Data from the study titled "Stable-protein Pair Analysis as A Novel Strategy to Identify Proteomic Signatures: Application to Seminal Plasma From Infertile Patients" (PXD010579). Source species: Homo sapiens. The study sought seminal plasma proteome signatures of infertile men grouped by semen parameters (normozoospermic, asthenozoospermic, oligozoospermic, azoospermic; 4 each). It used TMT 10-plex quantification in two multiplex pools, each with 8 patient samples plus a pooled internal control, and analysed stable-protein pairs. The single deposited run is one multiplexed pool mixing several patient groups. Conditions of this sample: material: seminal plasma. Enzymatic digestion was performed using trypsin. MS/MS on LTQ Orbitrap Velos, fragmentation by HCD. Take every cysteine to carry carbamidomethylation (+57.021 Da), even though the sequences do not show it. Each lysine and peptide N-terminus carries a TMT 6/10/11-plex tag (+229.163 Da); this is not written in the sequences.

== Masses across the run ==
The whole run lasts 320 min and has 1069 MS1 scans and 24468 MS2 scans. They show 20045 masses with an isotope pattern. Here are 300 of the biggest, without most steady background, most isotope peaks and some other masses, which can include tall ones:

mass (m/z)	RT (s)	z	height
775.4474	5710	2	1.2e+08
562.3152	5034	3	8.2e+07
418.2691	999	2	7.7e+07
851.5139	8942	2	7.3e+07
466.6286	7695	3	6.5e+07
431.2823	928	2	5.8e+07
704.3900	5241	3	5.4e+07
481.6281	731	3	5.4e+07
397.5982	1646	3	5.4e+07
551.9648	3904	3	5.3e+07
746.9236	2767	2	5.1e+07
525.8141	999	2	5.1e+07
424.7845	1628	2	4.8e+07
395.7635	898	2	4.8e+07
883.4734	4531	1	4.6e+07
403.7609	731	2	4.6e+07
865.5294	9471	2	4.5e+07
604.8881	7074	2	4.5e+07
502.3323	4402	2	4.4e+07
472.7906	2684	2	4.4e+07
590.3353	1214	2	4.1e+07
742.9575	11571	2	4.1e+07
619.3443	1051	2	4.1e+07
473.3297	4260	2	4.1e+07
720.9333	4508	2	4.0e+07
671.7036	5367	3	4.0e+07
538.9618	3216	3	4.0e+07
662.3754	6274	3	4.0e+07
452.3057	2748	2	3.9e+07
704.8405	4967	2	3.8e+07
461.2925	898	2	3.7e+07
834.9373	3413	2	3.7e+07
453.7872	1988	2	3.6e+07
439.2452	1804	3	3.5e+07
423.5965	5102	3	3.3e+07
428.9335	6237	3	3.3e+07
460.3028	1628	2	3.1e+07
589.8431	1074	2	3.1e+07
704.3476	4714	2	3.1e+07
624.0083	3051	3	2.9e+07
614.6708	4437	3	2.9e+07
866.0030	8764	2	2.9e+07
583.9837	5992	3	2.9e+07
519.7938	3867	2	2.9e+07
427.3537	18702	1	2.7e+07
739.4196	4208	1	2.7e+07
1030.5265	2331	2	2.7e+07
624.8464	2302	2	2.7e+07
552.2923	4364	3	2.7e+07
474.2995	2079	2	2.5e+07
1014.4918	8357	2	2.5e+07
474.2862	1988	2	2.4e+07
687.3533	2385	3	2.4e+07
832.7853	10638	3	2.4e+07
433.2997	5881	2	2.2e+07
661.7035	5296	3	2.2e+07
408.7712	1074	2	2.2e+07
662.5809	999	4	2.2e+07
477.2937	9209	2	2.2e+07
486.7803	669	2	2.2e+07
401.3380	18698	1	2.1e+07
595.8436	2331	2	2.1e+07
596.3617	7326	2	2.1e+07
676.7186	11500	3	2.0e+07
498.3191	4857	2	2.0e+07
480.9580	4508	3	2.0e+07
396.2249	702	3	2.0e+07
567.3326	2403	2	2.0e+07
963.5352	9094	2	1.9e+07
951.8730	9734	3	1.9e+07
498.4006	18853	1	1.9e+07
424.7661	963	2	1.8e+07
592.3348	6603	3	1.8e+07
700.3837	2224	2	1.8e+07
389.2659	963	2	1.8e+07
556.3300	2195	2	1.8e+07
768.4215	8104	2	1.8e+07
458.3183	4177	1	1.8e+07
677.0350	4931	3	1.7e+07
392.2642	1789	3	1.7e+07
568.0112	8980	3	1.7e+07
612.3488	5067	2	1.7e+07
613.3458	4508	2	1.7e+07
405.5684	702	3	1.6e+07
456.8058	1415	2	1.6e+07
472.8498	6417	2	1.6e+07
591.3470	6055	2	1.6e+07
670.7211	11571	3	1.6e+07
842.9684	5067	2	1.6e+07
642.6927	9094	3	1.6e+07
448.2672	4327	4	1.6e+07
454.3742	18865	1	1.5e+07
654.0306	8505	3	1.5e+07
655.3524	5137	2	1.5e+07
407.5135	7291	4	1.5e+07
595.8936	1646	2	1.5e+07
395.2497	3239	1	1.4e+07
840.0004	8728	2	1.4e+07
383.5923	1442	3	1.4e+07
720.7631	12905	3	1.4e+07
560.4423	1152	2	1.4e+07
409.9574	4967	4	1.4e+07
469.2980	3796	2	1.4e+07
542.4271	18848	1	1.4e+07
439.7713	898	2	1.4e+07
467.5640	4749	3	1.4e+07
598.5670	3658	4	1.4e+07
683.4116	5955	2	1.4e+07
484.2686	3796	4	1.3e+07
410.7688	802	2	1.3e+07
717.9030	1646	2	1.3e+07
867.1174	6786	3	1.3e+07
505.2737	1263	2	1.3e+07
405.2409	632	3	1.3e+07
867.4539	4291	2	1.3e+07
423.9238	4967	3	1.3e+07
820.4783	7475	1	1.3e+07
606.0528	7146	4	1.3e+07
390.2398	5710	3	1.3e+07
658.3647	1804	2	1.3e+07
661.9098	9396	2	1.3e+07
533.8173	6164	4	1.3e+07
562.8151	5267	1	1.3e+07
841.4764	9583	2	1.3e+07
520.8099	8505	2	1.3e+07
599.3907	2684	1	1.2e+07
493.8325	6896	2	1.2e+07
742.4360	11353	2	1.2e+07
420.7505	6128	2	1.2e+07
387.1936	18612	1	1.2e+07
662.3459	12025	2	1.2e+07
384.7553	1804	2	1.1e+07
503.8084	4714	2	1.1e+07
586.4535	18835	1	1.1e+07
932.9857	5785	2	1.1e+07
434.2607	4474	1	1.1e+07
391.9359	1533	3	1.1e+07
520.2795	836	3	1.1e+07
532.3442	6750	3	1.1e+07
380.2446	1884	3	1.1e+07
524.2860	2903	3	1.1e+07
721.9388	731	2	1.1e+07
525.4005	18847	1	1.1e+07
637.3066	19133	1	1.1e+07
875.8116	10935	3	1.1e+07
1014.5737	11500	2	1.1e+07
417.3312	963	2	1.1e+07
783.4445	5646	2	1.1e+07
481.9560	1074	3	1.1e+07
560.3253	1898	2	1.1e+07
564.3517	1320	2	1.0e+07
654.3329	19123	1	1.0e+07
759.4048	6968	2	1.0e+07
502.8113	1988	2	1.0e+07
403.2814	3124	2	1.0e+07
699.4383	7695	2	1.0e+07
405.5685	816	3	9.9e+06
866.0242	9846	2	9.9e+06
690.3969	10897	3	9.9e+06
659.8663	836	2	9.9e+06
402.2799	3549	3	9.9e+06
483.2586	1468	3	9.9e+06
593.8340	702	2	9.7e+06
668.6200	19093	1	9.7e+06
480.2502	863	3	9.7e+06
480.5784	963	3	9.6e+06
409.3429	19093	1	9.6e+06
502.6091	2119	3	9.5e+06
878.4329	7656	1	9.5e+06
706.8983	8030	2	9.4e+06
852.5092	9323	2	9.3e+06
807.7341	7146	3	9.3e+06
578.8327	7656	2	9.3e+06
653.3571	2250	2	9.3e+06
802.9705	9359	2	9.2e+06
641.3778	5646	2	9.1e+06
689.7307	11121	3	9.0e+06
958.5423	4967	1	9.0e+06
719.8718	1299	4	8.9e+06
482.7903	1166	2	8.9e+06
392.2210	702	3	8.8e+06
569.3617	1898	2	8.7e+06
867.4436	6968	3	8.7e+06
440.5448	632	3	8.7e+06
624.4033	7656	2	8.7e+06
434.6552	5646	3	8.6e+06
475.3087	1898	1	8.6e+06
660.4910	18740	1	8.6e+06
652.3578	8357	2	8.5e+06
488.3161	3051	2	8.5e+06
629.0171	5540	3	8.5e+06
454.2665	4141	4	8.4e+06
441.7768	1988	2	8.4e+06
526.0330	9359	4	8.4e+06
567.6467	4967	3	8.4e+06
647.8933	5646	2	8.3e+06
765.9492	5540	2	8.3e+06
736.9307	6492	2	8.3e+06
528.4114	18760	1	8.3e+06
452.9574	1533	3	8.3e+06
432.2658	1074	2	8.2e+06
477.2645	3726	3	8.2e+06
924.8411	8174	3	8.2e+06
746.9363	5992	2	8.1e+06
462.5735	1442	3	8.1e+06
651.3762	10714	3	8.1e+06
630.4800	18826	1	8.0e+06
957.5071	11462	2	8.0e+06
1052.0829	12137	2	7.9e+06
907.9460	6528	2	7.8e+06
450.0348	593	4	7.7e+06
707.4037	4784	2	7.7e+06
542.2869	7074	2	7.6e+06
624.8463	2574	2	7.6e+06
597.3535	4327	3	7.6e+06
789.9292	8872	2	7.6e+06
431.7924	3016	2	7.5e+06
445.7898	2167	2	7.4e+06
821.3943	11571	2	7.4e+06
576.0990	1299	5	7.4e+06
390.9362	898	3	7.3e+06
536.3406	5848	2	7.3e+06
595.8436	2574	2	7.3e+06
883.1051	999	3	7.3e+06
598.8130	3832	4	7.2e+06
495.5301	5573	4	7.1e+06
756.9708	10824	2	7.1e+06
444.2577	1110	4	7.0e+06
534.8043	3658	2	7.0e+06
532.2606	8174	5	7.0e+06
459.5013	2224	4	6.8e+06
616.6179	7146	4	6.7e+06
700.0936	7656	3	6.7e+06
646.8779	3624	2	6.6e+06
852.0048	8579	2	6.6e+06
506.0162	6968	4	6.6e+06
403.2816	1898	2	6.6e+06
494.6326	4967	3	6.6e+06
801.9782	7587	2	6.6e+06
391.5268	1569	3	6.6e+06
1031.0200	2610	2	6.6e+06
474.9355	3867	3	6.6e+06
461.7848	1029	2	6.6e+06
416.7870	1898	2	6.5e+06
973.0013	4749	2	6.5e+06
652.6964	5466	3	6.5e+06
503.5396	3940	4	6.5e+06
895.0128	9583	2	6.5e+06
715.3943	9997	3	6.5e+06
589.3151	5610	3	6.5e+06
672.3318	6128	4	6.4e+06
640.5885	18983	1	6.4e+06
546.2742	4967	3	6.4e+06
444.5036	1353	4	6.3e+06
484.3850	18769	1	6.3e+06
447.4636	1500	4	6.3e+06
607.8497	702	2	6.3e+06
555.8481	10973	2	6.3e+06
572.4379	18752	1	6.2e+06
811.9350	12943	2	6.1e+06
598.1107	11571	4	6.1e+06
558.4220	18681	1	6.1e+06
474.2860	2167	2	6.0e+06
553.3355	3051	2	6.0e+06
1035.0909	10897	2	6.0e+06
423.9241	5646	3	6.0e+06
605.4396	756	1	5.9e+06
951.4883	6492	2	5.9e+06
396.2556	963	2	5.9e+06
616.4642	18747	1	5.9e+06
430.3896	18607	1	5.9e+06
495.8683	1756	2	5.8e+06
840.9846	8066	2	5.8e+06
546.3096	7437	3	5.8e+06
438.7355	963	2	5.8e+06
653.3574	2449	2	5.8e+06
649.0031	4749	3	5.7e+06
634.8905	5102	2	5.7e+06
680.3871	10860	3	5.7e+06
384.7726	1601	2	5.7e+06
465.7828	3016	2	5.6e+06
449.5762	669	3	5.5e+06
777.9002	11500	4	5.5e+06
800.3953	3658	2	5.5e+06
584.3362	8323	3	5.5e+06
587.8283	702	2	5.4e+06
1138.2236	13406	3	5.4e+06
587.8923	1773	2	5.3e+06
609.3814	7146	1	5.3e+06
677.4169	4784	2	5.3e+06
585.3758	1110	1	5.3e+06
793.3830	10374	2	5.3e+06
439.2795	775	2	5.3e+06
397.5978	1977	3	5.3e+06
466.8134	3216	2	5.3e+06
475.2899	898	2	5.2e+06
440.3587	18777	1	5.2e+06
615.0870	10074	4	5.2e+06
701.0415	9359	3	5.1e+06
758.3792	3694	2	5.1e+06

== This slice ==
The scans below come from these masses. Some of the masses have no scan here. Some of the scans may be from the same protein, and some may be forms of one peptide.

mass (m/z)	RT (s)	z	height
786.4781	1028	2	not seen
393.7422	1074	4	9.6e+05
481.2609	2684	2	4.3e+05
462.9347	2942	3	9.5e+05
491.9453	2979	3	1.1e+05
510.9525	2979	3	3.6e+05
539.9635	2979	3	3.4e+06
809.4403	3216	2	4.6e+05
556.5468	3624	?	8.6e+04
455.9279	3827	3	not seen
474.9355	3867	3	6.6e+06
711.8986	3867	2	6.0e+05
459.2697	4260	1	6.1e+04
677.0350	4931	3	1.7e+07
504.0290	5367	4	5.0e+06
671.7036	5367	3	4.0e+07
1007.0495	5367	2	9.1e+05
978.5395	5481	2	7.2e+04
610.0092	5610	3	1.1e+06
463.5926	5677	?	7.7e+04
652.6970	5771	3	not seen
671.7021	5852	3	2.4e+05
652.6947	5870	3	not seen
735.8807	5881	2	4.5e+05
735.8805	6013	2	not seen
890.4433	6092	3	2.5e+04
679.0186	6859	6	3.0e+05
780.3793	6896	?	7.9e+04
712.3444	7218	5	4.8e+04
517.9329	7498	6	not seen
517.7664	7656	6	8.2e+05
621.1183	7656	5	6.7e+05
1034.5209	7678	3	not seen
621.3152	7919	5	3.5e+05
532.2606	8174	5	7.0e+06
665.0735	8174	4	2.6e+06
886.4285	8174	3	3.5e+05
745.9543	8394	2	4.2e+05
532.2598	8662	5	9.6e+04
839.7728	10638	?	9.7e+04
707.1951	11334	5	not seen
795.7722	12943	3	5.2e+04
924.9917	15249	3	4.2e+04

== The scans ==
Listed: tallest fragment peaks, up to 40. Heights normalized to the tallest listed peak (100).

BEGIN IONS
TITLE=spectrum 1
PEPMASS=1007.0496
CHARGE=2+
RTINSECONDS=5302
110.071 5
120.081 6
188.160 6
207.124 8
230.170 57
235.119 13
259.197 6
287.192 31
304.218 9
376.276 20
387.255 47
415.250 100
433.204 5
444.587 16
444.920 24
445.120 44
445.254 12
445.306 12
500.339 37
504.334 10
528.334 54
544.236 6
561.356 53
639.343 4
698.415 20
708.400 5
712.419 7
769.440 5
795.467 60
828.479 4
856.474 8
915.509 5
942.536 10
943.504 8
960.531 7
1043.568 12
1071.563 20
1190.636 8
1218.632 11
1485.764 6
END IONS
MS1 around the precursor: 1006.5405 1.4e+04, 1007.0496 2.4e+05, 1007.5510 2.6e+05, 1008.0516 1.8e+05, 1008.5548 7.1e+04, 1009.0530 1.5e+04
Fragment ions: y1 = 376.276, y2 = 504.334, y3 = 561.356, y4 = 698.415, y5 = 795.467, y6 = 942.536, y12 = 1485.764, b1 = 287.192, b2 = 415.250, b3 = 528.334, b5 = 712.419, b6 = 769.440, b7 = 856.474, b8 = 943.504, b9 = 1071.563, b10 = 1218.632, a1 = 259.197, a2 = 387.255, a3 = 500.339, a7 = 828.479, a8 = 915.509, a9 = 1043.568, a10 = 1190.636, int(PH-CO) = 207.124, int(PH) = 235.119, int(PSGSSQ) = 544.236, H immonium = 110.071, F immonium = 120.081, whole tag = 230.170
Likeliest peptide: GQLPSGSSQFPHGQK
Assignment confidence: very strong

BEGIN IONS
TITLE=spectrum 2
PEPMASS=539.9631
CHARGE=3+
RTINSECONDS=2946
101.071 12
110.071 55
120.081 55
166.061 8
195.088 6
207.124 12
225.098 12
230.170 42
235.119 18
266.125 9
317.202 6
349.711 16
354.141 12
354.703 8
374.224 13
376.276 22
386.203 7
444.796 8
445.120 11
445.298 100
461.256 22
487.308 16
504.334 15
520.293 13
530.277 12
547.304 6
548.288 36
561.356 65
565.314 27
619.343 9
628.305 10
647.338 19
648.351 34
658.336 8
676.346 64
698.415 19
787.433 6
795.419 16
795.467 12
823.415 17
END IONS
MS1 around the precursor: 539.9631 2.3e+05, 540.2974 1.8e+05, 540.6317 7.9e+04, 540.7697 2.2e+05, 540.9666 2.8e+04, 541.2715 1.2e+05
Compared with scan 1, the neutral mass is about 395.22 Da lighter. Shared peaks include scan 1's y1, y2, y3, y4 and y5. Moved by the same mass: that scan's b5 to 317.202 (b1 here), b6 to 374.224 (b2 here), b7 to 461.256 (b3 here), b8 to 548.288 (b4 here), b9 to 676.346 (b5 here).
Fragment ions: y1 = 376.276, y2 = 504.334, y3 = 561.356, y4 = 698.415, y4++ = 349.711, y5 = 795.467, b1 = 317.202, b2 = 374.224, b3 = 461.256, b4 = 548.288, b5 = 676.346, b6 = 823.415, y2-NH3 = 487.308, b4-H2O = 530.277, b5-H2O = 658.336, a4 = 520.293, a5 = 648.351, a6 = 795.419, int(HG) = 195.088, int(PH-CO) = 207.124, int(PH) = 235.119, Q immonium = 101.071, H immonium = 110.071, F immonium = 120.081, whole tag = 230.170
Likeliest peptide: SGSSQFPHGQK
Assignment confidence: very strong

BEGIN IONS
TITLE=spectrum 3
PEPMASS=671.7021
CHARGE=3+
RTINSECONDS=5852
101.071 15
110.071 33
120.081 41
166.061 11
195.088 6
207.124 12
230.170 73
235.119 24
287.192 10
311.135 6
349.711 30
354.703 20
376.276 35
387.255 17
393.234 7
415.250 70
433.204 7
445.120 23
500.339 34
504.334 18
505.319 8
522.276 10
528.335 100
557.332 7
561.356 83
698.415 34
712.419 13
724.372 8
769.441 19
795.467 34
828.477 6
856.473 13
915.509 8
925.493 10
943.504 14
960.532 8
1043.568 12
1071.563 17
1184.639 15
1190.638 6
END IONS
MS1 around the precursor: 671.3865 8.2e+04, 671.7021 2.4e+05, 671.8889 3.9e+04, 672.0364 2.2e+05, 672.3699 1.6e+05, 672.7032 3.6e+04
The same neutral mass as scan 1, at another charge, but 9 min later. Recurring here: scan 1's b7, b8, b9, y1, y2, y3, y4 and y5.
Fragment ions: y1 = 376.276, y2 = 504.334, y3 = 561.356, y4 = 698.415, y4++ = 349.711, y5 = 795.467, b1 = 287.192, b2 = 415.250, b3 = 528.335, b5 = 712.419, b6 = 769.441, b7 = 856.473, b8 = 943.504, b9 = 1071.563, b8-H2O = 925.493, a2 = 387.255, a3 = 500.339, a7 = 828.477, a8 = 915.509, a9 = 1043.568, int(HG) = 195.088, int(PH-CO) = 207.124, int(PH) = 235.119, Q immonium = 101.071, H immonium = 110.071, F immonium = 120.081, whole tag = 230.170
Likeliest peptide: GQLPSGSSQFPHGQK
Assignment confidence: very strong

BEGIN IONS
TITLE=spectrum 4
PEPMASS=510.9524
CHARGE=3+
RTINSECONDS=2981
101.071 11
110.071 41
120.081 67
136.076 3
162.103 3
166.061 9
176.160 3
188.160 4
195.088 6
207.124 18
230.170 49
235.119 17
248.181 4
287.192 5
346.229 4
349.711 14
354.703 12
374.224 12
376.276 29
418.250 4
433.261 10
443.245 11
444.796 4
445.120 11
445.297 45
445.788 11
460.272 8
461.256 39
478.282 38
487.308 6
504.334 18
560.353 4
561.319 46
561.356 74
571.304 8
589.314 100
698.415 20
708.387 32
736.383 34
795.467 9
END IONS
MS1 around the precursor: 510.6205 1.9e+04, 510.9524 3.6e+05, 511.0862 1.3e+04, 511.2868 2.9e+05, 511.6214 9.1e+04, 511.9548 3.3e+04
Against scan 2, the neutral mass is about 87.03 Da lighter. The two peak together, so the shorter may have broken off the longer in the ion source. Recurring here: that scan's y1, y2, y3, y4, y4++ and y5. Shifted by that mass: scan 2's b2 to 287.192 (b1 here), b3 to 374.224 (b2 here), b4 to 461.256 (b3 here), b5 to 589.314 (b4 here), b6 to 736.383 (b5 here).
Fragment ions: y1 = 376.276, y2 = 504.334, y3 = 561.356, y4 = 698.415, y4++ = 349.711, y5 = 795.467, b1 = 287.192, b2 = 374.224, b3 = 461.256, b4 = 589.314, b5 = 736.383, y2-NH3 = 487.308, b3-H2O = 443.245, b4-H2O = 571.304, a2 = 346.229, a3 = 433.261, a4 = 561.319, a5 = 708.387, int(HG) = 195.088, int(PH-CO) = 207.124, int(PH) = 235.119, Q immonium = 101.071, H immonium = 110.071, F immonium = 120.081, whole tag = 230.170
Likeliest peptide: GSSQFPHGQK
Assignment confidence: very strong

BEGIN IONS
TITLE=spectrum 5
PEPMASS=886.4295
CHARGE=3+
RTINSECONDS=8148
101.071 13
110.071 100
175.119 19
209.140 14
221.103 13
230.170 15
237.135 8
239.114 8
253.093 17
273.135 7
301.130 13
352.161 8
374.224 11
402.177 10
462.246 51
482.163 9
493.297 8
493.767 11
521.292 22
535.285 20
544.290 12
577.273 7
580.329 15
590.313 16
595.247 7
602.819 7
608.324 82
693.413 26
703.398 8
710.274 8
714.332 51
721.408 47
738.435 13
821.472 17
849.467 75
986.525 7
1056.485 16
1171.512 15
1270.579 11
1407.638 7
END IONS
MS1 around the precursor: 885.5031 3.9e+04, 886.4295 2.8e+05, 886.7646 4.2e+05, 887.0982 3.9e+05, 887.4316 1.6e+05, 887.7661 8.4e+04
Fragment ions: y1 = 175.119, y3 = 462.246, y4 = 577.273, y5 = 714.332, y8 = 1056.485, y9 = 1171.512, y10 = 1270.579, y11 = 1407.638, b2 = 374.224, b3 = 521.292, b4 = 608.324, b5 = 721.408, b6 = 849.467, b7 = 986.525, b7++ = 493.767, b8++ = 544.290, b4-H2O = 590.313, b5-H2O = 703.398, b8-H2O++ = 535.285, a3 = 493.297, a4 = 580.329, a5 = 693.413, a6 = 821.472, int(HV-CO) = 209.140, int(HT-H2O) = 221.103, int(HV) = 237.135, int(HT) = 239.114, int(DH) = 253.093, int(YH-CO) = 273.135, int(YH) = 301.130, int(HVD) = 352.161, int(HTY) = 402.177, int(NDHD) = 482.163, Q immonium = 101.071, H immonium = 110.071, whole tag = 230.170
Likeliest peptide: GSFSIQHTYHVDINDHDWTR
Assignment confidence: very strong

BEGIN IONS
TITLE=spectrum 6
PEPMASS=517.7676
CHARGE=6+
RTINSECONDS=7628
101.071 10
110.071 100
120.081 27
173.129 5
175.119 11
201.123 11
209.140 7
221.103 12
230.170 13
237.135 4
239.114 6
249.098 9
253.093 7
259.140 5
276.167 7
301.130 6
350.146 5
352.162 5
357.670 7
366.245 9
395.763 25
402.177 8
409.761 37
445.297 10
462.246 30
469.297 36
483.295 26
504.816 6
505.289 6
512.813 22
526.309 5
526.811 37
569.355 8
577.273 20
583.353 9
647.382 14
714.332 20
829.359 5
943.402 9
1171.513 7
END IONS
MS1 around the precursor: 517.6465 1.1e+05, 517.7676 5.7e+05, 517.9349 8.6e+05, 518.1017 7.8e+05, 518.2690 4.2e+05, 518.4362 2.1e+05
Relative to scan 5, the neutral mass is about 444.30 Da heavier. Recurring here: that scan's y1, y3, y4, y5 and y9.
Fragment ions: y1 = 175.119, y2 = 276.167, y3 = 462.246, y4 = 577.273, y5 = 714.332, y5++ = 357.670, y6 = 829.359, y7 = 943.402, y9 = 1171.513, b3++ = 366.245, b4++ = 409.761, b5++ = 483.295, b6++ = 526.811, b7++ = 583.353, b8++ = 647.382, y2-NH3 = 259.140, int(SI-CO) = 173.129, int(SI) = 201.123, int(HV-CO) = 209.140, int(HT-H2O) = 221.103, int(HV) = 237.135, int(HT) = 239.114, int(DH) = 253.093, int(YH) = 301.130, int(HVD) = 352.162, int(HTY) = 402.177, Q immonium = 101.071, H immonium = 110.071, F immonium = 120.081, whole tag = 230.170
Likeliest peptide: SKGSFSIQHTYHVDINDHDWTR
Assignment confidence: very strong

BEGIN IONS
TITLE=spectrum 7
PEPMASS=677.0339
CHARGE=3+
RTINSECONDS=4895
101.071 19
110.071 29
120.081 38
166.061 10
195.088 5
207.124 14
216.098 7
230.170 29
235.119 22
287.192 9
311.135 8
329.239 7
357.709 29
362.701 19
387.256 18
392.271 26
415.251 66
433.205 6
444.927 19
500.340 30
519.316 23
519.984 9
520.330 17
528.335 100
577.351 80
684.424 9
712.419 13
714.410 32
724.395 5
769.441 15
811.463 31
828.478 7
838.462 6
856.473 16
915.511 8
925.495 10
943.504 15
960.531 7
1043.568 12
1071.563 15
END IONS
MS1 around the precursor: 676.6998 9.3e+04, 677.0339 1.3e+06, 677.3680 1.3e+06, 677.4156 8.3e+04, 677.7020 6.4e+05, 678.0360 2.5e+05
Fragment ions: nothing assigned
Likeliest peptide: no reliable match

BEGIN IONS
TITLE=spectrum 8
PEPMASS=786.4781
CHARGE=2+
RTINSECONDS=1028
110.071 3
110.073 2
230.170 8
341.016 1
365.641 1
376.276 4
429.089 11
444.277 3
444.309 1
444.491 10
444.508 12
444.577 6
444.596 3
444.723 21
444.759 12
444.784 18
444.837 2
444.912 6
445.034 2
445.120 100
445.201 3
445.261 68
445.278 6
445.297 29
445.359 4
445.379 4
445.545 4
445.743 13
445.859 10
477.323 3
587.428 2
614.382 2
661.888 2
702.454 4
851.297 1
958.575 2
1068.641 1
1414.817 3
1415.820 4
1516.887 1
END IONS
Fragment ions: y1 = 376.276, y2 = 477.323, y3 = 614.382, b1 = 587.428, b2 = 702.454, b4 = 958.575, H immonium = 110.071, whole tag = 230.170
Likeliest peptide: KDQQHTK
Assignment confidence: moderate

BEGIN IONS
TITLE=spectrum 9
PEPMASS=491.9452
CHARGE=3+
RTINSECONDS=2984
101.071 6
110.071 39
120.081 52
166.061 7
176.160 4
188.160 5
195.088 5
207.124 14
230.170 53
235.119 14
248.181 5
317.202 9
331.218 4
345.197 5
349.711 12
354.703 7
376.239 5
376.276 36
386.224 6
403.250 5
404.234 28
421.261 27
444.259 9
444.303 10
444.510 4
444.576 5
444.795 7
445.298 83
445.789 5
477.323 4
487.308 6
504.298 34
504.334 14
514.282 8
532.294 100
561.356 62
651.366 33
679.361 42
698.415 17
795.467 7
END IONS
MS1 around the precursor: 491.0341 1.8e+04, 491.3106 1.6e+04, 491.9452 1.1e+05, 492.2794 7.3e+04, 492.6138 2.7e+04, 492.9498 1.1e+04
Relative to scan 4, this peptide measures about 57.02 Da lighter. The two peak together, so the shorter may have broken off the longer in the ion source. Recurring here: that scan's y1, y2, y3, y4, y4++ and y5. Shifted by that mass: that scan's b2 to 317.202 (b1 here), b3 to 404.234 (b2 here), b4 to 532.294 (b3 here), b5 to 679.361 (b4 here).
Fragment ions: y1 = 376.276, y2 = 504.334, y3 = 561.356, y4 = 698.415, y4++ = 349.711, y5 = 795.467, b1 = 317.202, b2 = 404.234, b3 = 532.294, b4 = 679.361, y2-NH3 = 487.308, b2-H2O = 386.224, b3-H2O = 514.282, a2 = 376.239, a3 = 504.298, a4 = 651.366, int(HG) = 195.088, int(PH-CO) = 207.124, int(PH) = 235.119, Q immonium = 101.071, H immonium = 110.071, F immonium = 120.081, whole tag = 230.170
Likeliest peptide: SSQFPHGQK
Assignment confidence: very strong

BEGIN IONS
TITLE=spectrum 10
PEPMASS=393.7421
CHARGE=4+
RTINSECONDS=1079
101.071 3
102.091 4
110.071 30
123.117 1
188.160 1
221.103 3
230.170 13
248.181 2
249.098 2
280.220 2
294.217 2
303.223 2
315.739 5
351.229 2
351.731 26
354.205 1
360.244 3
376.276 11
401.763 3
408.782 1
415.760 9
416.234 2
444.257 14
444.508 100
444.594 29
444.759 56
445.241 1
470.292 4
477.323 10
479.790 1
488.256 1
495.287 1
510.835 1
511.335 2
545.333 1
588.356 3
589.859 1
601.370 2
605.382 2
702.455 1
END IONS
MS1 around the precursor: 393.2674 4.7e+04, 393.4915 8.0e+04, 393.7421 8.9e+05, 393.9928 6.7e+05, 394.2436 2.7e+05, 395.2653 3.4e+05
Fragment ions: y1 = 376.276, y2 = 477.323, b1++ = 294.217, b2 = 702.455, b2++ = 351.731, b3++ = 415.760, b4++ = 479.790, Q immonium = 101.071, H immonium = 110.071, whole tag = 230.170
Likeliest peptide: KDQQHTK
Assignment confidence: very strong

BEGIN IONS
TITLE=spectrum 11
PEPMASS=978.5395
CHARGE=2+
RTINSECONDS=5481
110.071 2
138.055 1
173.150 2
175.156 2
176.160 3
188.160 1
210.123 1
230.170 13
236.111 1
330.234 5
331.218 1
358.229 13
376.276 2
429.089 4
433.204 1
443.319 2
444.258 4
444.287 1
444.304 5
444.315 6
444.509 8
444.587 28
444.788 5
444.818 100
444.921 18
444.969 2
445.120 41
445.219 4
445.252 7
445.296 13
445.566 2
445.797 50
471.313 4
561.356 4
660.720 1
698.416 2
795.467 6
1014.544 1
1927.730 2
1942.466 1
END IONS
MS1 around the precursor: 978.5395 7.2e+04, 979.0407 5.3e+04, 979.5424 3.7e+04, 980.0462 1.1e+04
Compared with scan 3, the neutral mass is about 57.02 Da lighter. The peaks in common include scan 3's y1, y3, y4 and y5. Shifted by that mass: scan 3's b2 to 358.229 (b1 here), b3 to 471.313 (b2 here), b9 to 1014.544 (b8 here).
Fragment ions: y1 = 376.276, y3 = 561.356, y4 = 698.416, y5 = 795.467, b1 = 358.229, b2 = 471.313, b8 = 1014.544, a1 = 330.234, a2 = 443.319, H immonium = 110.071, whole tag = 230.170
Likeliest peptide: QLPSGSSQFPHGQK
Assignment confidence: strong

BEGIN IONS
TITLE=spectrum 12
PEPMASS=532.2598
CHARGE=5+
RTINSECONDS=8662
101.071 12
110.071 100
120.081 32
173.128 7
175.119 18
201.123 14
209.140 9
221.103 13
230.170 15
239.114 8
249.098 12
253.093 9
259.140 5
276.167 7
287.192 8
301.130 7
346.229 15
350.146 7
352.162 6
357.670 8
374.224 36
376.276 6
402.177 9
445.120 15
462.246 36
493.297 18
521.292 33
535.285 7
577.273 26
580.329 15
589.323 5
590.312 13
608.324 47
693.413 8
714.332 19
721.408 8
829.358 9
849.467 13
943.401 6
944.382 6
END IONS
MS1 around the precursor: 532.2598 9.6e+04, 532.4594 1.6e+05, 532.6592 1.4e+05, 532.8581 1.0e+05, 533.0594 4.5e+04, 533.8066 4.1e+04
The same neutral mass as scan 5, at another charge, but 9 min later. The peaks in common include that scan's b3, b4, b5, b6, y1, y3, y4 and y5.
Fragment ions: y1 = 175.119, y2 = 276.167, y3 = 462.246, y4 = 577.273, y5 = 714.332, y5++ = 357.670, y6 = 829.358, y7 = 943.401, b1 = 287.192, b2 = 374.224, b3 = 521.292, b4 = 608.324, b5 = 721.408, b6 = 849.467, y2-NH3 = 259.140, b4-H2O = 590.312, b8-H2O++ = 535.285, a2 = 346.229, a3 = 493.297, a4 = 580.329, a5 = 693.413, int(SI-CO) = 173.128, int(SI) = 201.123, int(HT-H2O) = 221.103, int(HT) = 239.114, int(DH) = 253.093, int(YH) = 301.130, int(HVD) = 352.162, int(HTY) = 402.177, Q immonium = 101.071, H immonium = 110.071, F immonium = 120.081, whole tag = 230.170
Likeliest peptide: GSFSIQHTYHVDINDHDWTR
Assignment confidence: very strong

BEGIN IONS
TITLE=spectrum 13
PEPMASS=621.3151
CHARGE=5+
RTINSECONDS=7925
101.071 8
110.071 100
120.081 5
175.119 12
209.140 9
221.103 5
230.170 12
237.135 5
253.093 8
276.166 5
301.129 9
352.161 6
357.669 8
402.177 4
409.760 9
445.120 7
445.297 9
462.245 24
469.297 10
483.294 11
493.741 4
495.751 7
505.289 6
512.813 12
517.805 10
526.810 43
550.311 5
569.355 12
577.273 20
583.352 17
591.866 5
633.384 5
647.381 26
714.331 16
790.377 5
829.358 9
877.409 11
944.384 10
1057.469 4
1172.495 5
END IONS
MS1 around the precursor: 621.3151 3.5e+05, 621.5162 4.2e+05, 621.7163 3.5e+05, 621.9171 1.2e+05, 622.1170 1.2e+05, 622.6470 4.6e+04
Compared with scan 6, the neutral mass is about 0.98 Da heavier. Shared peaks include that scan's b8++, y1, y2, y3, y4, y5, y5++ and y6. Moved by the same mass: scan 6's y7 to 944.384, y9 to 1172.495.
Fragment ions: y1 = 175.119, y2 = 276.166, y3 = 462.245, y4 = 577.273, y5 = 714.331, y5++ = 357.669, y6 = 829.358, y7 = 944.384, y8 = 1057.469, y9 = 1172.495, b4++ = 409.760, b5++ = 483.294, b6++ = 526.810, b7++ = 583.352, b8++ = 647.381, b6-H2O++ = 517.805, int(HV-CO) = 209.140, int(HV) = 237.135, int(DH) = 253.093, int(YH) = 301.129, int(HVD) = 352.161, int(HTY) = 402.177, Q immonium = 101.071, H immonium = 110.071, F immonium = 120.081, whole tag = 230.170
Likeliest peptide: SKGSFSIQHTYHVDIN(+0.98)DHDWTR
Assignment confidence: very strong

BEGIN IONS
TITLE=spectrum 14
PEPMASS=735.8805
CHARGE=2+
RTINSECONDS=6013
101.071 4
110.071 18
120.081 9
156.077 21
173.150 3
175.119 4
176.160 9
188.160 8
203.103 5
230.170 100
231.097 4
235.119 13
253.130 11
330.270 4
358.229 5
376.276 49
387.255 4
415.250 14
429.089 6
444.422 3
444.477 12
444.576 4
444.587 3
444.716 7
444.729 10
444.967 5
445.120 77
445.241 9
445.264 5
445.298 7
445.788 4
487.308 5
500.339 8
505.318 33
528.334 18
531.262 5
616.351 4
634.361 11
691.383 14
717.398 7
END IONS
Compared with scan 3, the neutral mass is about 542.34 Da lighter. Recurring here: scan 3's b2 and b3. Shifted by that mass: that scan's y4 to 156.077 (y1 here), y5 to 253.130 (y2 here).
Fragment ions: y1 = 156.077, y2 = 253.130, b2 = 415.250, b3 = 528.334, y2-H2O = 235.119, a2 = 387.255, a3 = 500.339, Q immonium = 101.071, H immonium = 110.071, F immonium = 120.081, whole tag = 230.170
Likeliest peptide: GQLPSGSSQFPH
Assignment confidence: weak

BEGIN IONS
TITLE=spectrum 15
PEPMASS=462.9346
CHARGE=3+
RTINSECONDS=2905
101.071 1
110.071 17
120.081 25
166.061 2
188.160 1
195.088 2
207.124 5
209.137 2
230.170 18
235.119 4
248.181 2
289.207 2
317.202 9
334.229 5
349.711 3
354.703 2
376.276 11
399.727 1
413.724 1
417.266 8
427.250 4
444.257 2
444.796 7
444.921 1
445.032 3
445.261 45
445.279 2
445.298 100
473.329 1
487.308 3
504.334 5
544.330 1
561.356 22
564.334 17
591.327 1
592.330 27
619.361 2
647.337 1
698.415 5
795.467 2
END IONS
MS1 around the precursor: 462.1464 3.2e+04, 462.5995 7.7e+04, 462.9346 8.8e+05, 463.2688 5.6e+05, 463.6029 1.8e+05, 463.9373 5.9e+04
Against scan 9, this peptide measures about 87.03 Da lighter. The peaks in common include that scan's b1, y1, y2, y3, y4, y4++ and y5. Moved by the same mass: scan 9's b3 to 445.261 (b2 here), b4 to 592.330 (b3 here).
Fragment ions: y1 = 376.276, y2 = 504.334, y3 = 561.356, y4 = 698.415, y4++ = 349.711, y5 = 795.467, b1 = 317.202, b2 = 445.261, b3 = 592.330, b5++ = 413.724, y2-NH3 = 487.308, y3-NH3 = 544.330, b2-H2O = 427.250, a1 = 289.207, a2 = 417.266, a3 = 564.334, int(HG) = 195.088, int(PH-CO) = 207.124, int(PH) = 235.119, Q immonium = 101.071, H immonium = 110.071, F immonium = 120.081, whole tag = 230.170
Likeliest peptide: SQFPHGQK
Assignment confidence: very strong

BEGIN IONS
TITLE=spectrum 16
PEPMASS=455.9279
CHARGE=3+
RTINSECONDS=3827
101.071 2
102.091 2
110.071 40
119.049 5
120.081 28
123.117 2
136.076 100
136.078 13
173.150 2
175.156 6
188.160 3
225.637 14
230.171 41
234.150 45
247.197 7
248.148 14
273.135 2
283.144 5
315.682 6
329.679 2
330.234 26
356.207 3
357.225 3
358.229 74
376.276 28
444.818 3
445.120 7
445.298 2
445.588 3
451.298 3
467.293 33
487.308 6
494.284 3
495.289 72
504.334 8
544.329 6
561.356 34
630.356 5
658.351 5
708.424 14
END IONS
Fragment ions: y1 = 376.276, y2 = 504.334, y3 = 561.356, y4 = 708.424, b1 = 358.229, b2 = 495.289, b2++ = 248.148, b3 = 658.351, b3++ = 329.679, y2-NH3 = 487.308, y3-NH3 = 544.329, a1 = 330.234, a2 = 467.293, a3 = 630.356, Q immonium = 101.071, H immonium = 110.071, F immonium = 120.081, Y immonium = 136.076, whole tag = 230.171
Likeliest peptide: QHYFGQK
Assignment confidence: very strong

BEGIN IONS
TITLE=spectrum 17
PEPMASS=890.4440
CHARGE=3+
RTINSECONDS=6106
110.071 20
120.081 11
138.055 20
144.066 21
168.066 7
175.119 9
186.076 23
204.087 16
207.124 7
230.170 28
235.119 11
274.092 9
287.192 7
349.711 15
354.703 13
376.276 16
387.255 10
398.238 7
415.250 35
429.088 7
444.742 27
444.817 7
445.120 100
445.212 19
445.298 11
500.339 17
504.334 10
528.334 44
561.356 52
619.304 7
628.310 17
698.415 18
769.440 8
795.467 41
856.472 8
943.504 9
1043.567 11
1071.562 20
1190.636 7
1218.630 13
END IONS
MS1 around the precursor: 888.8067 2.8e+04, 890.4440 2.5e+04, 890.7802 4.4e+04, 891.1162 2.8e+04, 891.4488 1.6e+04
Fragment ions: nothing assigned
Likeliest peptide: unidentified

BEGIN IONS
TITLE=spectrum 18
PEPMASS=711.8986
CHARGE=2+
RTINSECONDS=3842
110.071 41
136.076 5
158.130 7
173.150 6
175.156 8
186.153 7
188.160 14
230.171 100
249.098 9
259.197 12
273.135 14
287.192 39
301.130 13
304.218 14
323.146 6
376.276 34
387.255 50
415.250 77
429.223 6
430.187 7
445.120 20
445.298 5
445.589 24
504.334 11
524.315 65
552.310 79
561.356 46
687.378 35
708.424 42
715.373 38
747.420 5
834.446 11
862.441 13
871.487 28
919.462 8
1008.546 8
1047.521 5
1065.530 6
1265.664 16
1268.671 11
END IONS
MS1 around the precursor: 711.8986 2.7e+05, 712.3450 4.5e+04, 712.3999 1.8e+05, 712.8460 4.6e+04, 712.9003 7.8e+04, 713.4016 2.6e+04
Against scan 16, the neutral mass is about 57.02 Da heavier. Shared peaks include scan 16's y1, y2, y3 and y4. Moved by the same mass: that scan's b1 to 415.250 (b2 here), b2 to 552.310 (b3 here), b3 to 715.373 (b4 here).
Fragment ions: y1 = 376.276, y2 = 504.334, y3 = 561.356, y4 = 708.424, y5 = 871.487, y6 = 1008.546, b1 = 287.192, b2 = 415.250, b3 = 552.310, b4 = 715.373, b5 = 862.441, b6 = 919.462, b7 = 1047.521, a1 = 259.197, a2 = 387.255, a3 = 524.315, a4 = 687.378, a5 = 834.446, int(HY-CO) = 273.135, int(HY) = 301.130, H immonium = 110.071, Y immonium = 136.076, whole tag = 230.171
Likeliest peptide: GQHYFGQK
Assignment confidence: very strong

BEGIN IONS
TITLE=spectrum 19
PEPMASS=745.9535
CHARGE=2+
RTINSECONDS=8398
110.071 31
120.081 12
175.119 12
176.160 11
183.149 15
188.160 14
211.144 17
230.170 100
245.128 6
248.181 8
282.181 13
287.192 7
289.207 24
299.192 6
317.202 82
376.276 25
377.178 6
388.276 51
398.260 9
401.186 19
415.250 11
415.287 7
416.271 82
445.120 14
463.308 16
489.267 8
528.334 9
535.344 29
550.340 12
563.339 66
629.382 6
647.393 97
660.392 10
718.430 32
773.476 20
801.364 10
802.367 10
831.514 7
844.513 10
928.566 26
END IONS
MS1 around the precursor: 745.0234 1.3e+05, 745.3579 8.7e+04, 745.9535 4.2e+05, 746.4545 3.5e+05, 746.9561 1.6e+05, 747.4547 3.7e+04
Fragment ions: y1 = 376.276, y2 = 463.308, y3 = 550.340, y4 = 647.393, y5 = 718.430, y6 = 831.514, y7 = 928.566, b1 = 317.202, b2 = 416.271, b3 = 563.339, b4 = 660.392, b5 = 773.476, b6 = 844.513, y4-H2O = 629.382, b2-H2O = 398.260, a1 = 289.207, a2 = 388.276, a3 = 535.344, int(PL-CO) = 183.149, int(PL) = 211.144, int(FP) = 245.128, int(PLA) = 282.181, F immonium = 120.081, whole tag = 230.170
Likeliest peptide: SVFPLAPSSK
Assignment confidence: very strong

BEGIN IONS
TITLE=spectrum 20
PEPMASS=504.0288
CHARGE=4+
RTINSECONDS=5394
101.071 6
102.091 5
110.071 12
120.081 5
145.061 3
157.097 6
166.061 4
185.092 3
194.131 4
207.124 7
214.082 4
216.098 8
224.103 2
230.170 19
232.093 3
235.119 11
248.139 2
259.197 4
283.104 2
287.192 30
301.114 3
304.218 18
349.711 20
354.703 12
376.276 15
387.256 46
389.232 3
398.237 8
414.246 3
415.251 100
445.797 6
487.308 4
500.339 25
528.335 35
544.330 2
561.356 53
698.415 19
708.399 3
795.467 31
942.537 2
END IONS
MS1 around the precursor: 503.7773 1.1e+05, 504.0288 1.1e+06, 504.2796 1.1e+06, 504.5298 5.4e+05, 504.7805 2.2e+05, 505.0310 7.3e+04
Same neutral mass as scan 1, in a different charge state, but 2 min later. Shared peaks include scan 1's b1, b2, b3, y1, y3, y4, y5 and y6.
Fragment ions: y1 = 376.276, y3 = 561.356, y4 = 698.415, y4++ = 349.711, y5 = 795.467, y5++ = 398.237, y6 = 942.537, b1 = 287.192, b2 = 415.251, b3 = 528.335, y2-NH3 = 487.308, y3-NH3 = 544.330, a1 = 259.197, a2 = 387.256, a3 = 500.339, int(SG) = 145.061, int(PS-CO) = 157.097, int(PS) = 185.092, int(PH-CO) = 207.124, int(SGS-H2O) = 214.082, int(SQ) = 216.098, int(SGS) = 232.093, int(PH) = 235.119, Q immonium = 101.071, H immonium = 110.071, F immonium = 120.081, whole tag = 230.170
Likeliest peptide: GQLPSGSSQFPHGQK
Assignment confidence: very strong

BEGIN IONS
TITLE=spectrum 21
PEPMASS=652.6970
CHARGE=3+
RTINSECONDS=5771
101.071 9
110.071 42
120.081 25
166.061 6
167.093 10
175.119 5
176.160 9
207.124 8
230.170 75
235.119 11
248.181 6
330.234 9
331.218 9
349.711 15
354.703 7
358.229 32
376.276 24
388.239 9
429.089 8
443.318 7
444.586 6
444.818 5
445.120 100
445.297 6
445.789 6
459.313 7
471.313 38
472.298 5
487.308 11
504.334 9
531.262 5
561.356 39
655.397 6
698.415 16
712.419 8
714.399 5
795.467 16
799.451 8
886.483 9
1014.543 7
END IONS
Same neutral mass as scan 11, in a different charge state, but 5 min later. Shared peaks include scan 11's b1, b2, b8, y1, y3, y4 and y5.
Fragment ions: y1 = 376.276, y2 = 504.334, y3 = 561.356, y4 = 698.415, y4++ = 349.711, y5 = 795.467, b1 = 358.229, b2 = 471.313, b4 = 655.397, b5 = 712.419, b6 = 799.451, b7 = 886.483, b8 = 1014.543, y2-NH3 = 487.308, a1 = 330.234, a2 = 443.318, int(PH-CO) = 207.124, int(PH) = 235.119, Q immonium = 101.071, H immonium = 110.071, F immonium = 120.081, whole tag = 230.170
Likeliest peptide: QLPSGSSQFPHGQK
Assignment confidence: very strong

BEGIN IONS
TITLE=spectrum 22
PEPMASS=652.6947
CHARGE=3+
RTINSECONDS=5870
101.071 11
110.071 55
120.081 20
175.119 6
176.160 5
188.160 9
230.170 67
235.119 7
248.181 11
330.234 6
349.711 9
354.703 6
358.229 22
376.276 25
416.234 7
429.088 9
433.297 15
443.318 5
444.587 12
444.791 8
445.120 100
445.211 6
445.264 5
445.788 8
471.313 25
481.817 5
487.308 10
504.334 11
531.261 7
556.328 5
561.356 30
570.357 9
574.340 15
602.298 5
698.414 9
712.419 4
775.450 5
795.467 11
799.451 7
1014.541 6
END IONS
Same neutral mass as scan 11, in a different charge state, but 6 min later. The peaks in common include that scan's b1, b2, b8, y1, y3, y4 and y5.
Fragment ions: y1 = 376.276, y2 = 504.334, y3 = 561.356, y4 = 698.414, y4++ = 349.711, y5 = 795.467, b1 = 358.229, b2 = 471.313, b5 = 712.419, b6 = 799.451, b8 = 1014.541, y2-NH3 = 487.308, a1 = 330.234, a2 = 443.318, int(PH) = 235.119, Q immonium = 101.071, H immonium = 110.071, F immonium = 120.081, whole tag = 230.170
Likeliest peptide: QLPSGSSQFPHGQK
Assignment confidence: very strong

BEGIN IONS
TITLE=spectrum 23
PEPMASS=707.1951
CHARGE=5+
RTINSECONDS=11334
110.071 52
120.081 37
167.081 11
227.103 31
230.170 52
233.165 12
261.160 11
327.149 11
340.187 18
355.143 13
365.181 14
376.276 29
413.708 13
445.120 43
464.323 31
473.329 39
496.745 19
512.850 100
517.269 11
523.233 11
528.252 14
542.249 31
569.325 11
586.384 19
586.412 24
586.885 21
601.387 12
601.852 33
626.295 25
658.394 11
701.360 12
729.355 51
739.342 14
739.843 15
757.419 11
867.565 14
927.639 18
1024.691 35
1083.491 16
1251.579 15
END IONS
Fragment ions: y1 = 376.276, y2 = 473.329, y4 = 927.639, y4++ = 464.323, y5 = 1024.691, y5++ = 512.850, y6++ = 586.384, b3 = 569.325, b4 = 729.355, b4++ = 365.181, b5++ = 413.708, b7 = 1083.491, b7++ = 542.249, b9 = 1251.579, b9++ = 626.295, b11++ = 739.342, a4 = 701.360, int(PE) = 227.103, int(FL-CO) = 233.165, int(FL) = 261.160, int(PEL) = 340.187, int(CPP) = 355.143, int(PPCPA) = 523.233, H immonium = 110.071, F immonium = 120.081, whole tag = 230.170, y6++ isotope = 586.885, b11++ isotope = 739.843
Likeliest peptide: THTCPPCPAPELLGGPSVFLFPPKPK
Assignment confidence: strong

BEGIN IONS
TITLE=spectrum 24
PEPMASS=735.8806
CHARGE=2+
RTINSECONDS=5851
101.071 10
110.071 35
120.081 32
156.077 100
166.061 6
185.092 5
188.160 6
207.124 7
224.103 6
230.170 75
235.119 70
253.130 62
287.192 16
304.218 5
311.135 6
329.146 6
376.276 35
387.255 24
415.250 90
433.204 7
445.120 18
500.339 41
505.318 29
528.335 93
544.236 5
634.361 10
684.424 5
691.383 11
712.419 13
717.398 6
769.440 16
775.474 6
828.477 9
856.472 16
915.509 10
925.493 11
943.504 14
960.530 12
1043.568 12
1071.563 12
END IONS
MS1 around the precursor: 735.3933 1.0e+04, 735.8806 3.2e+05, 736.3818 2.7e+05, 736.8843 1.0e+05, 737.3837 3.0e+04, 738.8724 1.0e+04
Compared with scan 3, the neutral mass is about 542.34 Da lighter. Recurring here: that scan's b1, b2, b3, b5, b6, b7, b8 and b9. Moved by the same mass: that scan's y4 to 156.077 (y1 here), y5 to 253.130 (y2 here).
Fragment ions: y1 = 156.077, y2 = 253.130, b1 = 287.192, b2 = 415.250, b3 = 528.335, b5 = 712.419, b6 = 769.440, b7 = 856.472, b8 = 943.504, b9 = 1071.563, y2-H2O = 235.119, b8-H2O = 925.493, a2 = 387.255, a3 = 500.339, a5 = 684.424, a7 = 828.477, a8 = 915.509, a9 = 1043.568, int(PS) = 185.092, int(PSGS) = 329.146, int(PSGSSQ) = 544.236, Q immonium = 101.071, H immonium = 110.071, F immonium = 120.081, whole tag = 230.170
Likeliest peptide: GQLPSGSSQFPH
Assignment confidence: very strong

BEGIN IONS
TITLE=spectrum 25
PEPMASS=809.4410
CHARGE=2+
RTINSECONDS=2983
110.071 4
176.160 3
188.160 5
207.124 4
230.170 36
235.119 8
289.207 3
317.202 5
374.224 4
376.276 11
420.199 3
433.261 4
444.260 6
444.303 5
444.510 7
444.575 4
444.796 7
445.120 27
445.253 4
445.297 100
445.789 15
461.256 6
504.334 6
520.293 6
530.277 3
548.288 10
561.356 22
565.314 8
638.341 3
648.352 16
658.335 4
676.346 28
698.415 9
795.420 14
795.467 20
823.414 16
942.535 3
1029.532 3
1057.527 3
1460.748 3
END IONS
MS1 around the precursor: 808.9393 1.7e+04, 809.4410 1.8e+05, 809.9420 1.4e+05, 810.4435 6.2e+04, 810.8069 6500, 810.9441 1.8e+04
Same neutral mass as scan 2, at another charge. Recurring here: scan 2's b4, b5, b6, y1, y2, y3, y4 and y5.
Fragment ions: y1 = 376.276, y2 = 504.334, y3 = 561.356, y4 = 698.415, y5 = 795.467, y6 = 942.535, b1 = 317.202, b2 = 374.224, b3 = 461.256, b4 = 548.288, b5 = 676.346, b6 = 823.414, b8 = 1057.527, b4-H2O = 530.277, b5-H2O = 658.335, a1 = 289.207, a3 = 433.261, a4 = 520.293, a5 = 648.352, a6 = 795.420, a8 = 1029.532, int(PHGQ) = 420.199, H immonium = 110.071, whole tag = 230.170
Likeliest peptide: SGSSQFPHGQK
Assignment confidence: very strong

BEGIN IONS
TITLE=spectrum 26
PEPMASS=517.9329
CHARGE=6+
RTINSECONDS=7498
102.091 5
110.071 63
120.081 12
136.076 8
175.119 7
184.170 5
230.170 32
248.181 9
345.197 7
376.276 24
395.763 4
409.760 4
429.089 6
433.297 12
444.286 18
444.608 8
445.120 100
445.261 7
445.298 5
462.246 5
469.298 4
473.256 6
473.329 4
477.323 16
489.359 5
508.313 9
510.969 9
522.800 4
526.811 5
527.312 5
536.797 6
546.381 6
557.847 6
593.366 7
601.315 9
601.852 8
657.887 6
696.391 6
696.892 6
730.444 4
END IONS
Fragment ions: y1 = 175.119, y3 = 462.246, b4++ = 409.760, b6++ = 526.811, H immonium = 110.071, F immonium = 120.081, Y immonium = 136.076, whole tag = 230.170, b6++ isotope = 527.312
Likeliest peptide: SKGSFSIQHTYHVDINDHDWTR picked at isotope +1
Assignment confidence: weak

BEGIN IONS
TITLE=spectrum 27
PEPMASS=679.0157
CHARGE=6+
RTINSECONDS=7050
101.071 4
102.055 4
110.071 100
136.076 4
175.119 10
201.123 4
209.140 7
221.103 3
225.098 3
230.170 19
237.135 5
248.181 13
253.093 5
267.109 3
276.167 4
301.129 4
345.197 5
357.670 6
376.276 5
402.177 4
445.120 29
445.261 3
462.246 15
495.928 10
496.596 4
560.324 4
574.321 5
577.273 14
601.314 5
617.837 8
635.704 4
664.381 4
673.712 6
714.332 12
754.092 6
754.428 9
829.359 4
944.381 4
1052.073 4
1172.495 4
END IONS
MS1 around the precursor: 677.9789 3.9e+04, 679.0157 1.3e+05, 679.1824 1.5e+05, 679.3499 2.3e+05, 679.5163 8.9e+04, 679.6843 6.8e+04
Relative to scan 13, the neutral mass is about 966.51 Da heavier. Shared peaks include that scan's y2, y3, y4, y5, y5++, y6, y7 and y9.
Fragment ions: y1 = 175.119, y2 = 276.167, y3 = 462.246, y4 = 577.273, y5 = 714.332, y5++ = 357.670, y6 = 829.359, y7 = 944.381, y9 = 1172.495, b1 = 345.197, b3 = 601.314, b12+++ = 673.712, b14+++ = 754.092, a2 = 445.261, int(SI) = 201.123, int(HV-CO) = 209.140, int(DH-CO) = 225.098, int(HV) = 237.135, int(DH) = 253.093, int(YH) = 301.129, int(HTY) = 402.177, Q immonium = 101.071, H immonium = 110.071, Y immonium = 136.076, whole tag = 230.170, b14+++ isotope = 754.428
Likeliest peptide: DQQHTKSKGSFSIQHTYHVDIN(+0.98)DHDWTR
Assignment confidence: strong

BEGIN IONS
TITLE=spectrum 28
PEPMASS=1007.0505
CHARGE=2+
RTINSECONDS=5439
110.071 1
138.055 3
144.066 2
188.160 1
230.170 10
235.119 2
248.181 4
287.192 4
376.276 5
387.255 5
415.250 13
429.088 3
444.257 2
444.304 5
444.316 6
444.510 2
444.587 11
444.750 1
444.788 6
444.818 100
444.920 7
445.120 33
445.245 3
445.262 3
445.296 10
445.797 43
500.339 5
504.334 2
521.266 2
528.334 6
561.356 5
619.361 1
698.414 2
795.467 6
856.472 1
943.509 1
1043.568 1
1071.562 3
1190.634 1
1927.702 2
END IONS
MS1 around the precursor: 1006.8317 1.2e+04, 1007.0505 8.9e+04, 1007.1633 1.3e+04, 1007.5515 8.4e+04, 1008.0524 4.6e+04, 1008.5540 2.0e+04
Same neutral mass as scan 20, at another charge. Recurring here: scan 20's b1, b2, b3, y1, y3, y4 and y5.
Fragment ions: y1 = 376.276, y2 = 504.334, y3 = 561.356, y4 = 698.414, y5 = 795.467, b1 = 287.192, b2 = 415.250, b3 = 528.334, b7 = 856.472, b8 = 943.509, b9 = 1071.562, a2 = 387.255, a3 = 500.339, a9 = 1043.568, H immonium = 110.071, whole tag = 230.170
Likeliest peptide: GQLPSGSSQFPHGQK
Assignment confidence: very strong

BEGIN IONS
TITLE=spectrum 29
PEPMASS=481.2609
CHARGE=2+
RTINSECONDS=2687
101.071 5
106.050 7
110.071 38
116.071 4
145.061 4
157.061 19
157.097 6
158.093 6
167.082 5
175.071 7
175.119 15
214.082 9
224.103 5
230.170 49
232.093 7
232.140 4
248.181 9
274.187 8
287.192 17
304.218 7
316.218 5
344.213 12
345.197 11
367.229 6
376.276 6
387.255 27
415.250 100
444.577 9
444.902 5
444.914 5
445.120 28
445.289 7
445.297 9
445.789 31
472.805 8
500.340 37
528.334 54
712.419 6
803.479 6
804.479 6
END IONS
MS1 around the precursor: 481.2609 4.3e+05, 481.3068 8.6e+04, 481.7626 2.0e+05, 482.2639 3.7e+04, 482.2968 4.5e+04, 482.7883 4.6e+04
Against scan 24, this peptide measures about 509.24 Da lighter. Recurring here: scan 24's b1, b2, b3 and b5.
Fragment ions: y1 = 106.050, b1 = 287.192, b2 = 415.250, b3 = 528.334, b5 = 712.419, y2-H2O = 175.071, y3-H2O = 232.093, a2 = 387.255, a3 = 500.340, int(SG) = 145.061, Q immonium = 101.071, whole tag = 230.170
Likeliest peptide: GQLPSGSS
Assignment confidence: very strong

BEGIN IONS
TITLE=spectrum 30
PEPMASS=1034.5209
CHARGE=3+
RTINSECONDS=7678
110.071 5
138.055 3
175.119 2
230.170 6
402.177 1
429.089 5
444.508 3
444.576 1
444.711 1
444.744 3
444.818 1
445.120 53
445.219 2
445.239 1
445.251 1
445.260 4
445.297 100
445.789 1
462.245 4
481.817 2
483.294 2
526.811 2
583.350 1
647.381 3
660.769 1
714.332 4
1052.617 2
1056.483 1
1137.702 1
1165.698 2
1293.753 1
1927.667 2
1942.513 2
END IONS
Same neutral mass as scan 6, at another charge. Shared peaks include scan 6's b5++, b6++, b7++, b8++, y1, y3 and y5.
Fragment ions: y1 = 175.119, y3 = 462.245, y5 = 714.332, y8 = 1056.483, b5++ = 483.294, b6 = 1052.617, b6++ = 526.811, b7 = 1165.698, b7++ = 583.350, b8 = 1293.753, b8++ = 647.381, y3-NH3 = 445.219, a7 = 1137.702, H immonium = 110.071, whole tag = 230.170
Likeliest peptide: SKGSFSIQHTYHVDINDHDWTR
Assignment confidence: strong

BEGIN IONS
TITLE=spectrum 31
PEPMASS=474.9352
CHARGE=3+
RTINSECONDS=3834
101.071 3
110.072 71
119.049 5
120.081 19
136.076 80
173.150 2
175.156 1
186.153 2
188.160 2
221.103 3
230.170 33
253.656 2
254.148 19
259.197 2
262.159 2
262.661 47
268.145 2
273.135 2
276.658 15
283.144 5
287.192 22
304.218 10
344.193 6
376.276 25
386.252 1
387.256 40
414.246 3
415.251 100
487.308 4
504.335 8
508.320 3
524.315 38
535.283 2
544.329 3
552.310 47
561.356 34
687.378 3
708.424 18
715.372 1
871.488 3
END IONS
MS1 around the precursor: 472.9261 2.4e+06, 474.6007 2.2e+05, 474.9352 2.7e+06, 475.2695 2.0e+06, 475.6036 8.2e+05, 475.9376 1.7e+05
Same neutral mass as scan 18, at another charge and at about the same time. Shared peaks include scan 18's b2, b3, b4, y1, y2, y3, y4 and y5.
Fragment ions: y1 = 376.276, y2 = 504.335, y3 = 561.356, y4 = 708.424, y5 = 871.488, b1 = 287.192, b2 = 415.251, b3 = 552.310, b3++ = 276.658, b4 = 715.372, y2-NH3 = 487.308, y3-NH3 = 544.329, b3-NH3 = 535.283, b3-NH3++ = 268.145, a1 = 259.197, a2 = 387.256, a3 = 524.315, a4 = 687.378, Q immonium = 101.071, H immonium = 110.072, F immonium = 120.081, Y immonium = 136.076, whole tag = 230.170
Likeliest peptide: GQHYFGQK
Assignment confidence: very strong

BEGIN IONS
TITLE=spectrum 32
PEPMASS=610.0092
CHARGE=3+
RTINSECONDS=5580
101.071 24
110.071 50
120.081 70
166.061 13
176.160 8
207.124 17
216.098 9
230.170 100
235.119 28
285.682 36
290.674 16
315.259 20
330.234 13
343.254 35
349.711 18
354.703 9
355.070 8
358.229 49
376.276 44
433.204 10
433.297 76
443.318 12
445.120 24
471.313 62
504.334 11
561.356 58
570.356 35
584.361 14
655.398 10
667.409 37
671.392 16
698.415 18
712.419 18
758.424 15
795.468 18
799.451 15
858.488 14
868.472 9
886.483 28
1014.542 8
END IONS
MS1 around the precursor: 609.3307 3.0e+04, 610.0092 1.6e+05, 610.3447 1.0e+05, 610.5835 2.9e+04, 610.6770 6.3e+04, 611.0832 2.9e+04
Against scan 22, this peptide measures about 128.06 Da lighter. Shared peaks include scan 22's y1, y2, y3, y4, y4++ and y5. Moved by the same mass: scan 22's b2 to 343.254 (b1 here), b5 to 584.361 (b4 here), b6 to 671.392 (b5 here), b8 to 886.483 (b7 here).
Fragment ions: y1 = 376.276, y2 = 504.334, y3 = 561.356, y4 = 698.415, y4++ = 349.711, y5 = 795.468, b1 = 343.254, b4 = 584.361, b5 = 671.392, b6 = 758.424, b7 = 886.483, b7-H2O = 868.472, a1 = 315.259, a7 = 858.488, Q immonium = 101.071, H immonium = 110.071, F immonium = 120.081, whole tag = 230.170
Likeliest peptide: LPSGSSQFPHGQK
Assignment confidence: very strong

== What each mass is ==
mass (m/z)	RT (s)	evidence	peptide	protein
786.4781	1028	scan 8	KDQQHTK (uncertain)	SEMG2, if the peptide is right
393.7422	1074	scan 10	KDQQHTK	SEMG2
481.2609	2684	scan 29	GQLPSGSS	SEMG2
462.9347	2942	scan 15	SQFPHGQK	SEMG2 (or a close relative)
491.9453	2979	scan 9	SSQFPHGQK	SEMG2
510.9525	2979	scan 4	GSSQFPHGQK	SEMG2
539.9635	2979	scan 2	SGSSQFPHGQK	SEMG2
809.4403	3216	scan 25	SGSSQFPHGQK	SEMG2
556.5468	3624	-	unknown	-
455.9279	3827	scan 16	QHYFGQK	SEMG2
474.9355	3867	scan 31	GQHYFGQK	SEMG2
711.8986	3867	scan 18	GQHYFGQK	SEMG2
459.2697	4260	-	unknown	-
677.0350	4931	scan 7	unknown	-
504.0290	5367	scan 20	GQLPSGSSQFPHGQK	SEMG2
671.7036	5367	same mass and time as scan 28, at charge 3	GQLPSGSSQFPHGQK	SEMG2
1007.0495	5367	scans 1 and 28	GQLPSGSSQFPHGQK	SEMG2
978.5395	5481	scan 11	QLPSGSSQFPHGQK	SEMG2
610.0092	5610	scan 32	LPSGSSQFPHGQK	SEMG2
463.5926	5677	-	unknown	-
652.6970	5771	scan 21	QLPSGSSQFPHGQK	SEMG2
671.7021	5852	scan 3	GQLPSGSSQFPHGQK	SEMG2
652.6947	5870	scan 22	QLPSGSSQFPHGQK	SEMG2
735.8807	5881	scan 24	GQLPSGSSQFPH	SEMG2
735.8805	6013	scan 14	GQLPSGSSQFPH (uncertain)	SEMG2, if the peptide is right
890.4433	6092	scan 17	unknown	-
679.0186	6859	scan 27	DQQHTKSKGSFSIQHTYHVDIN(+0.98)DHDWTR	SEMG2
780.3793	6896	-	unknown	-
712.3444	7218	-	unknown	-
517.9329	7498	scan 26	SKGSFSIQHTYHVDINDHDWTR picked at isotope +1 (only a guess)	SEMG2, if the peptide is right
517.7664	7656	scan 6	SKGSFSIQHTYHVDINDHDWTR	SEMG2
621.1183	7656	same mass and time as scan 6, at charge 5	SKGSFSIQHTYHVDINDHDWTR	SEMG2
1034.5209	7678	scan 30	SKGSFSIQHTYHVDINDHDWTR	SEMG2
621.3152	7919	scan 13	SKGSFSIQHTYHVDIN(+0.98)DHDWTR	SEMG2
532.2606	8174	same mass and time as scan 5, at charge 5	GSFSIQHTYHVDINDHDWTR	SEMG2
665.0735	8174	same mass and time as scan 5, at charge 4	GSFSIQHTYHVDINDHDWTR	SEMG2
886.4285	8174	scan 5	GSFSIQHTYHVDINDHDWTR	SEMG2
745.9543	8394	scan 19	SVFPLAPSSK	Immunoglobulin gamma-1 heavy chain (P0DOX5) (or a close relative)
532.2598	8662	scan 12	GSFSIQHTYHVDINDHDWTR	SEMG2
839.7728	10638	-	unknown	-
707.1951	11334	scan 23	THTCPPCPAPELLGGPSVFLFPPKPK	Immunoglobulin gamma-1 heavy chain (P0DOX5) (or a close relative)
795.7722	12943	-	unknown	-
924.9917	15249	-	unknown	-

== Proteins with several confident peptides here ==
- Scans 1, 2, 3, 4, 5, 6, 9, 10, 11, 12, 13, 15, 16, 18, 20, 21, 22, 24, 25, 27, 28, 29, 30, 31 and 32: 15 peptides of Semenogelin-2 (SEMG2, Q02383). These scans cover residues 30-80 of its 582 residues. 1 of the peptides could also come from a close relative. Scans 8, 14 and 26 may belong here too.
- Scans 19 and 23: 2 peptides of Immunoglobulin gamma-1 heavy chain (P0DOX5). These scans cover residues 126-135 and 225-250 of its 449 residues. Each could also come from a close relative.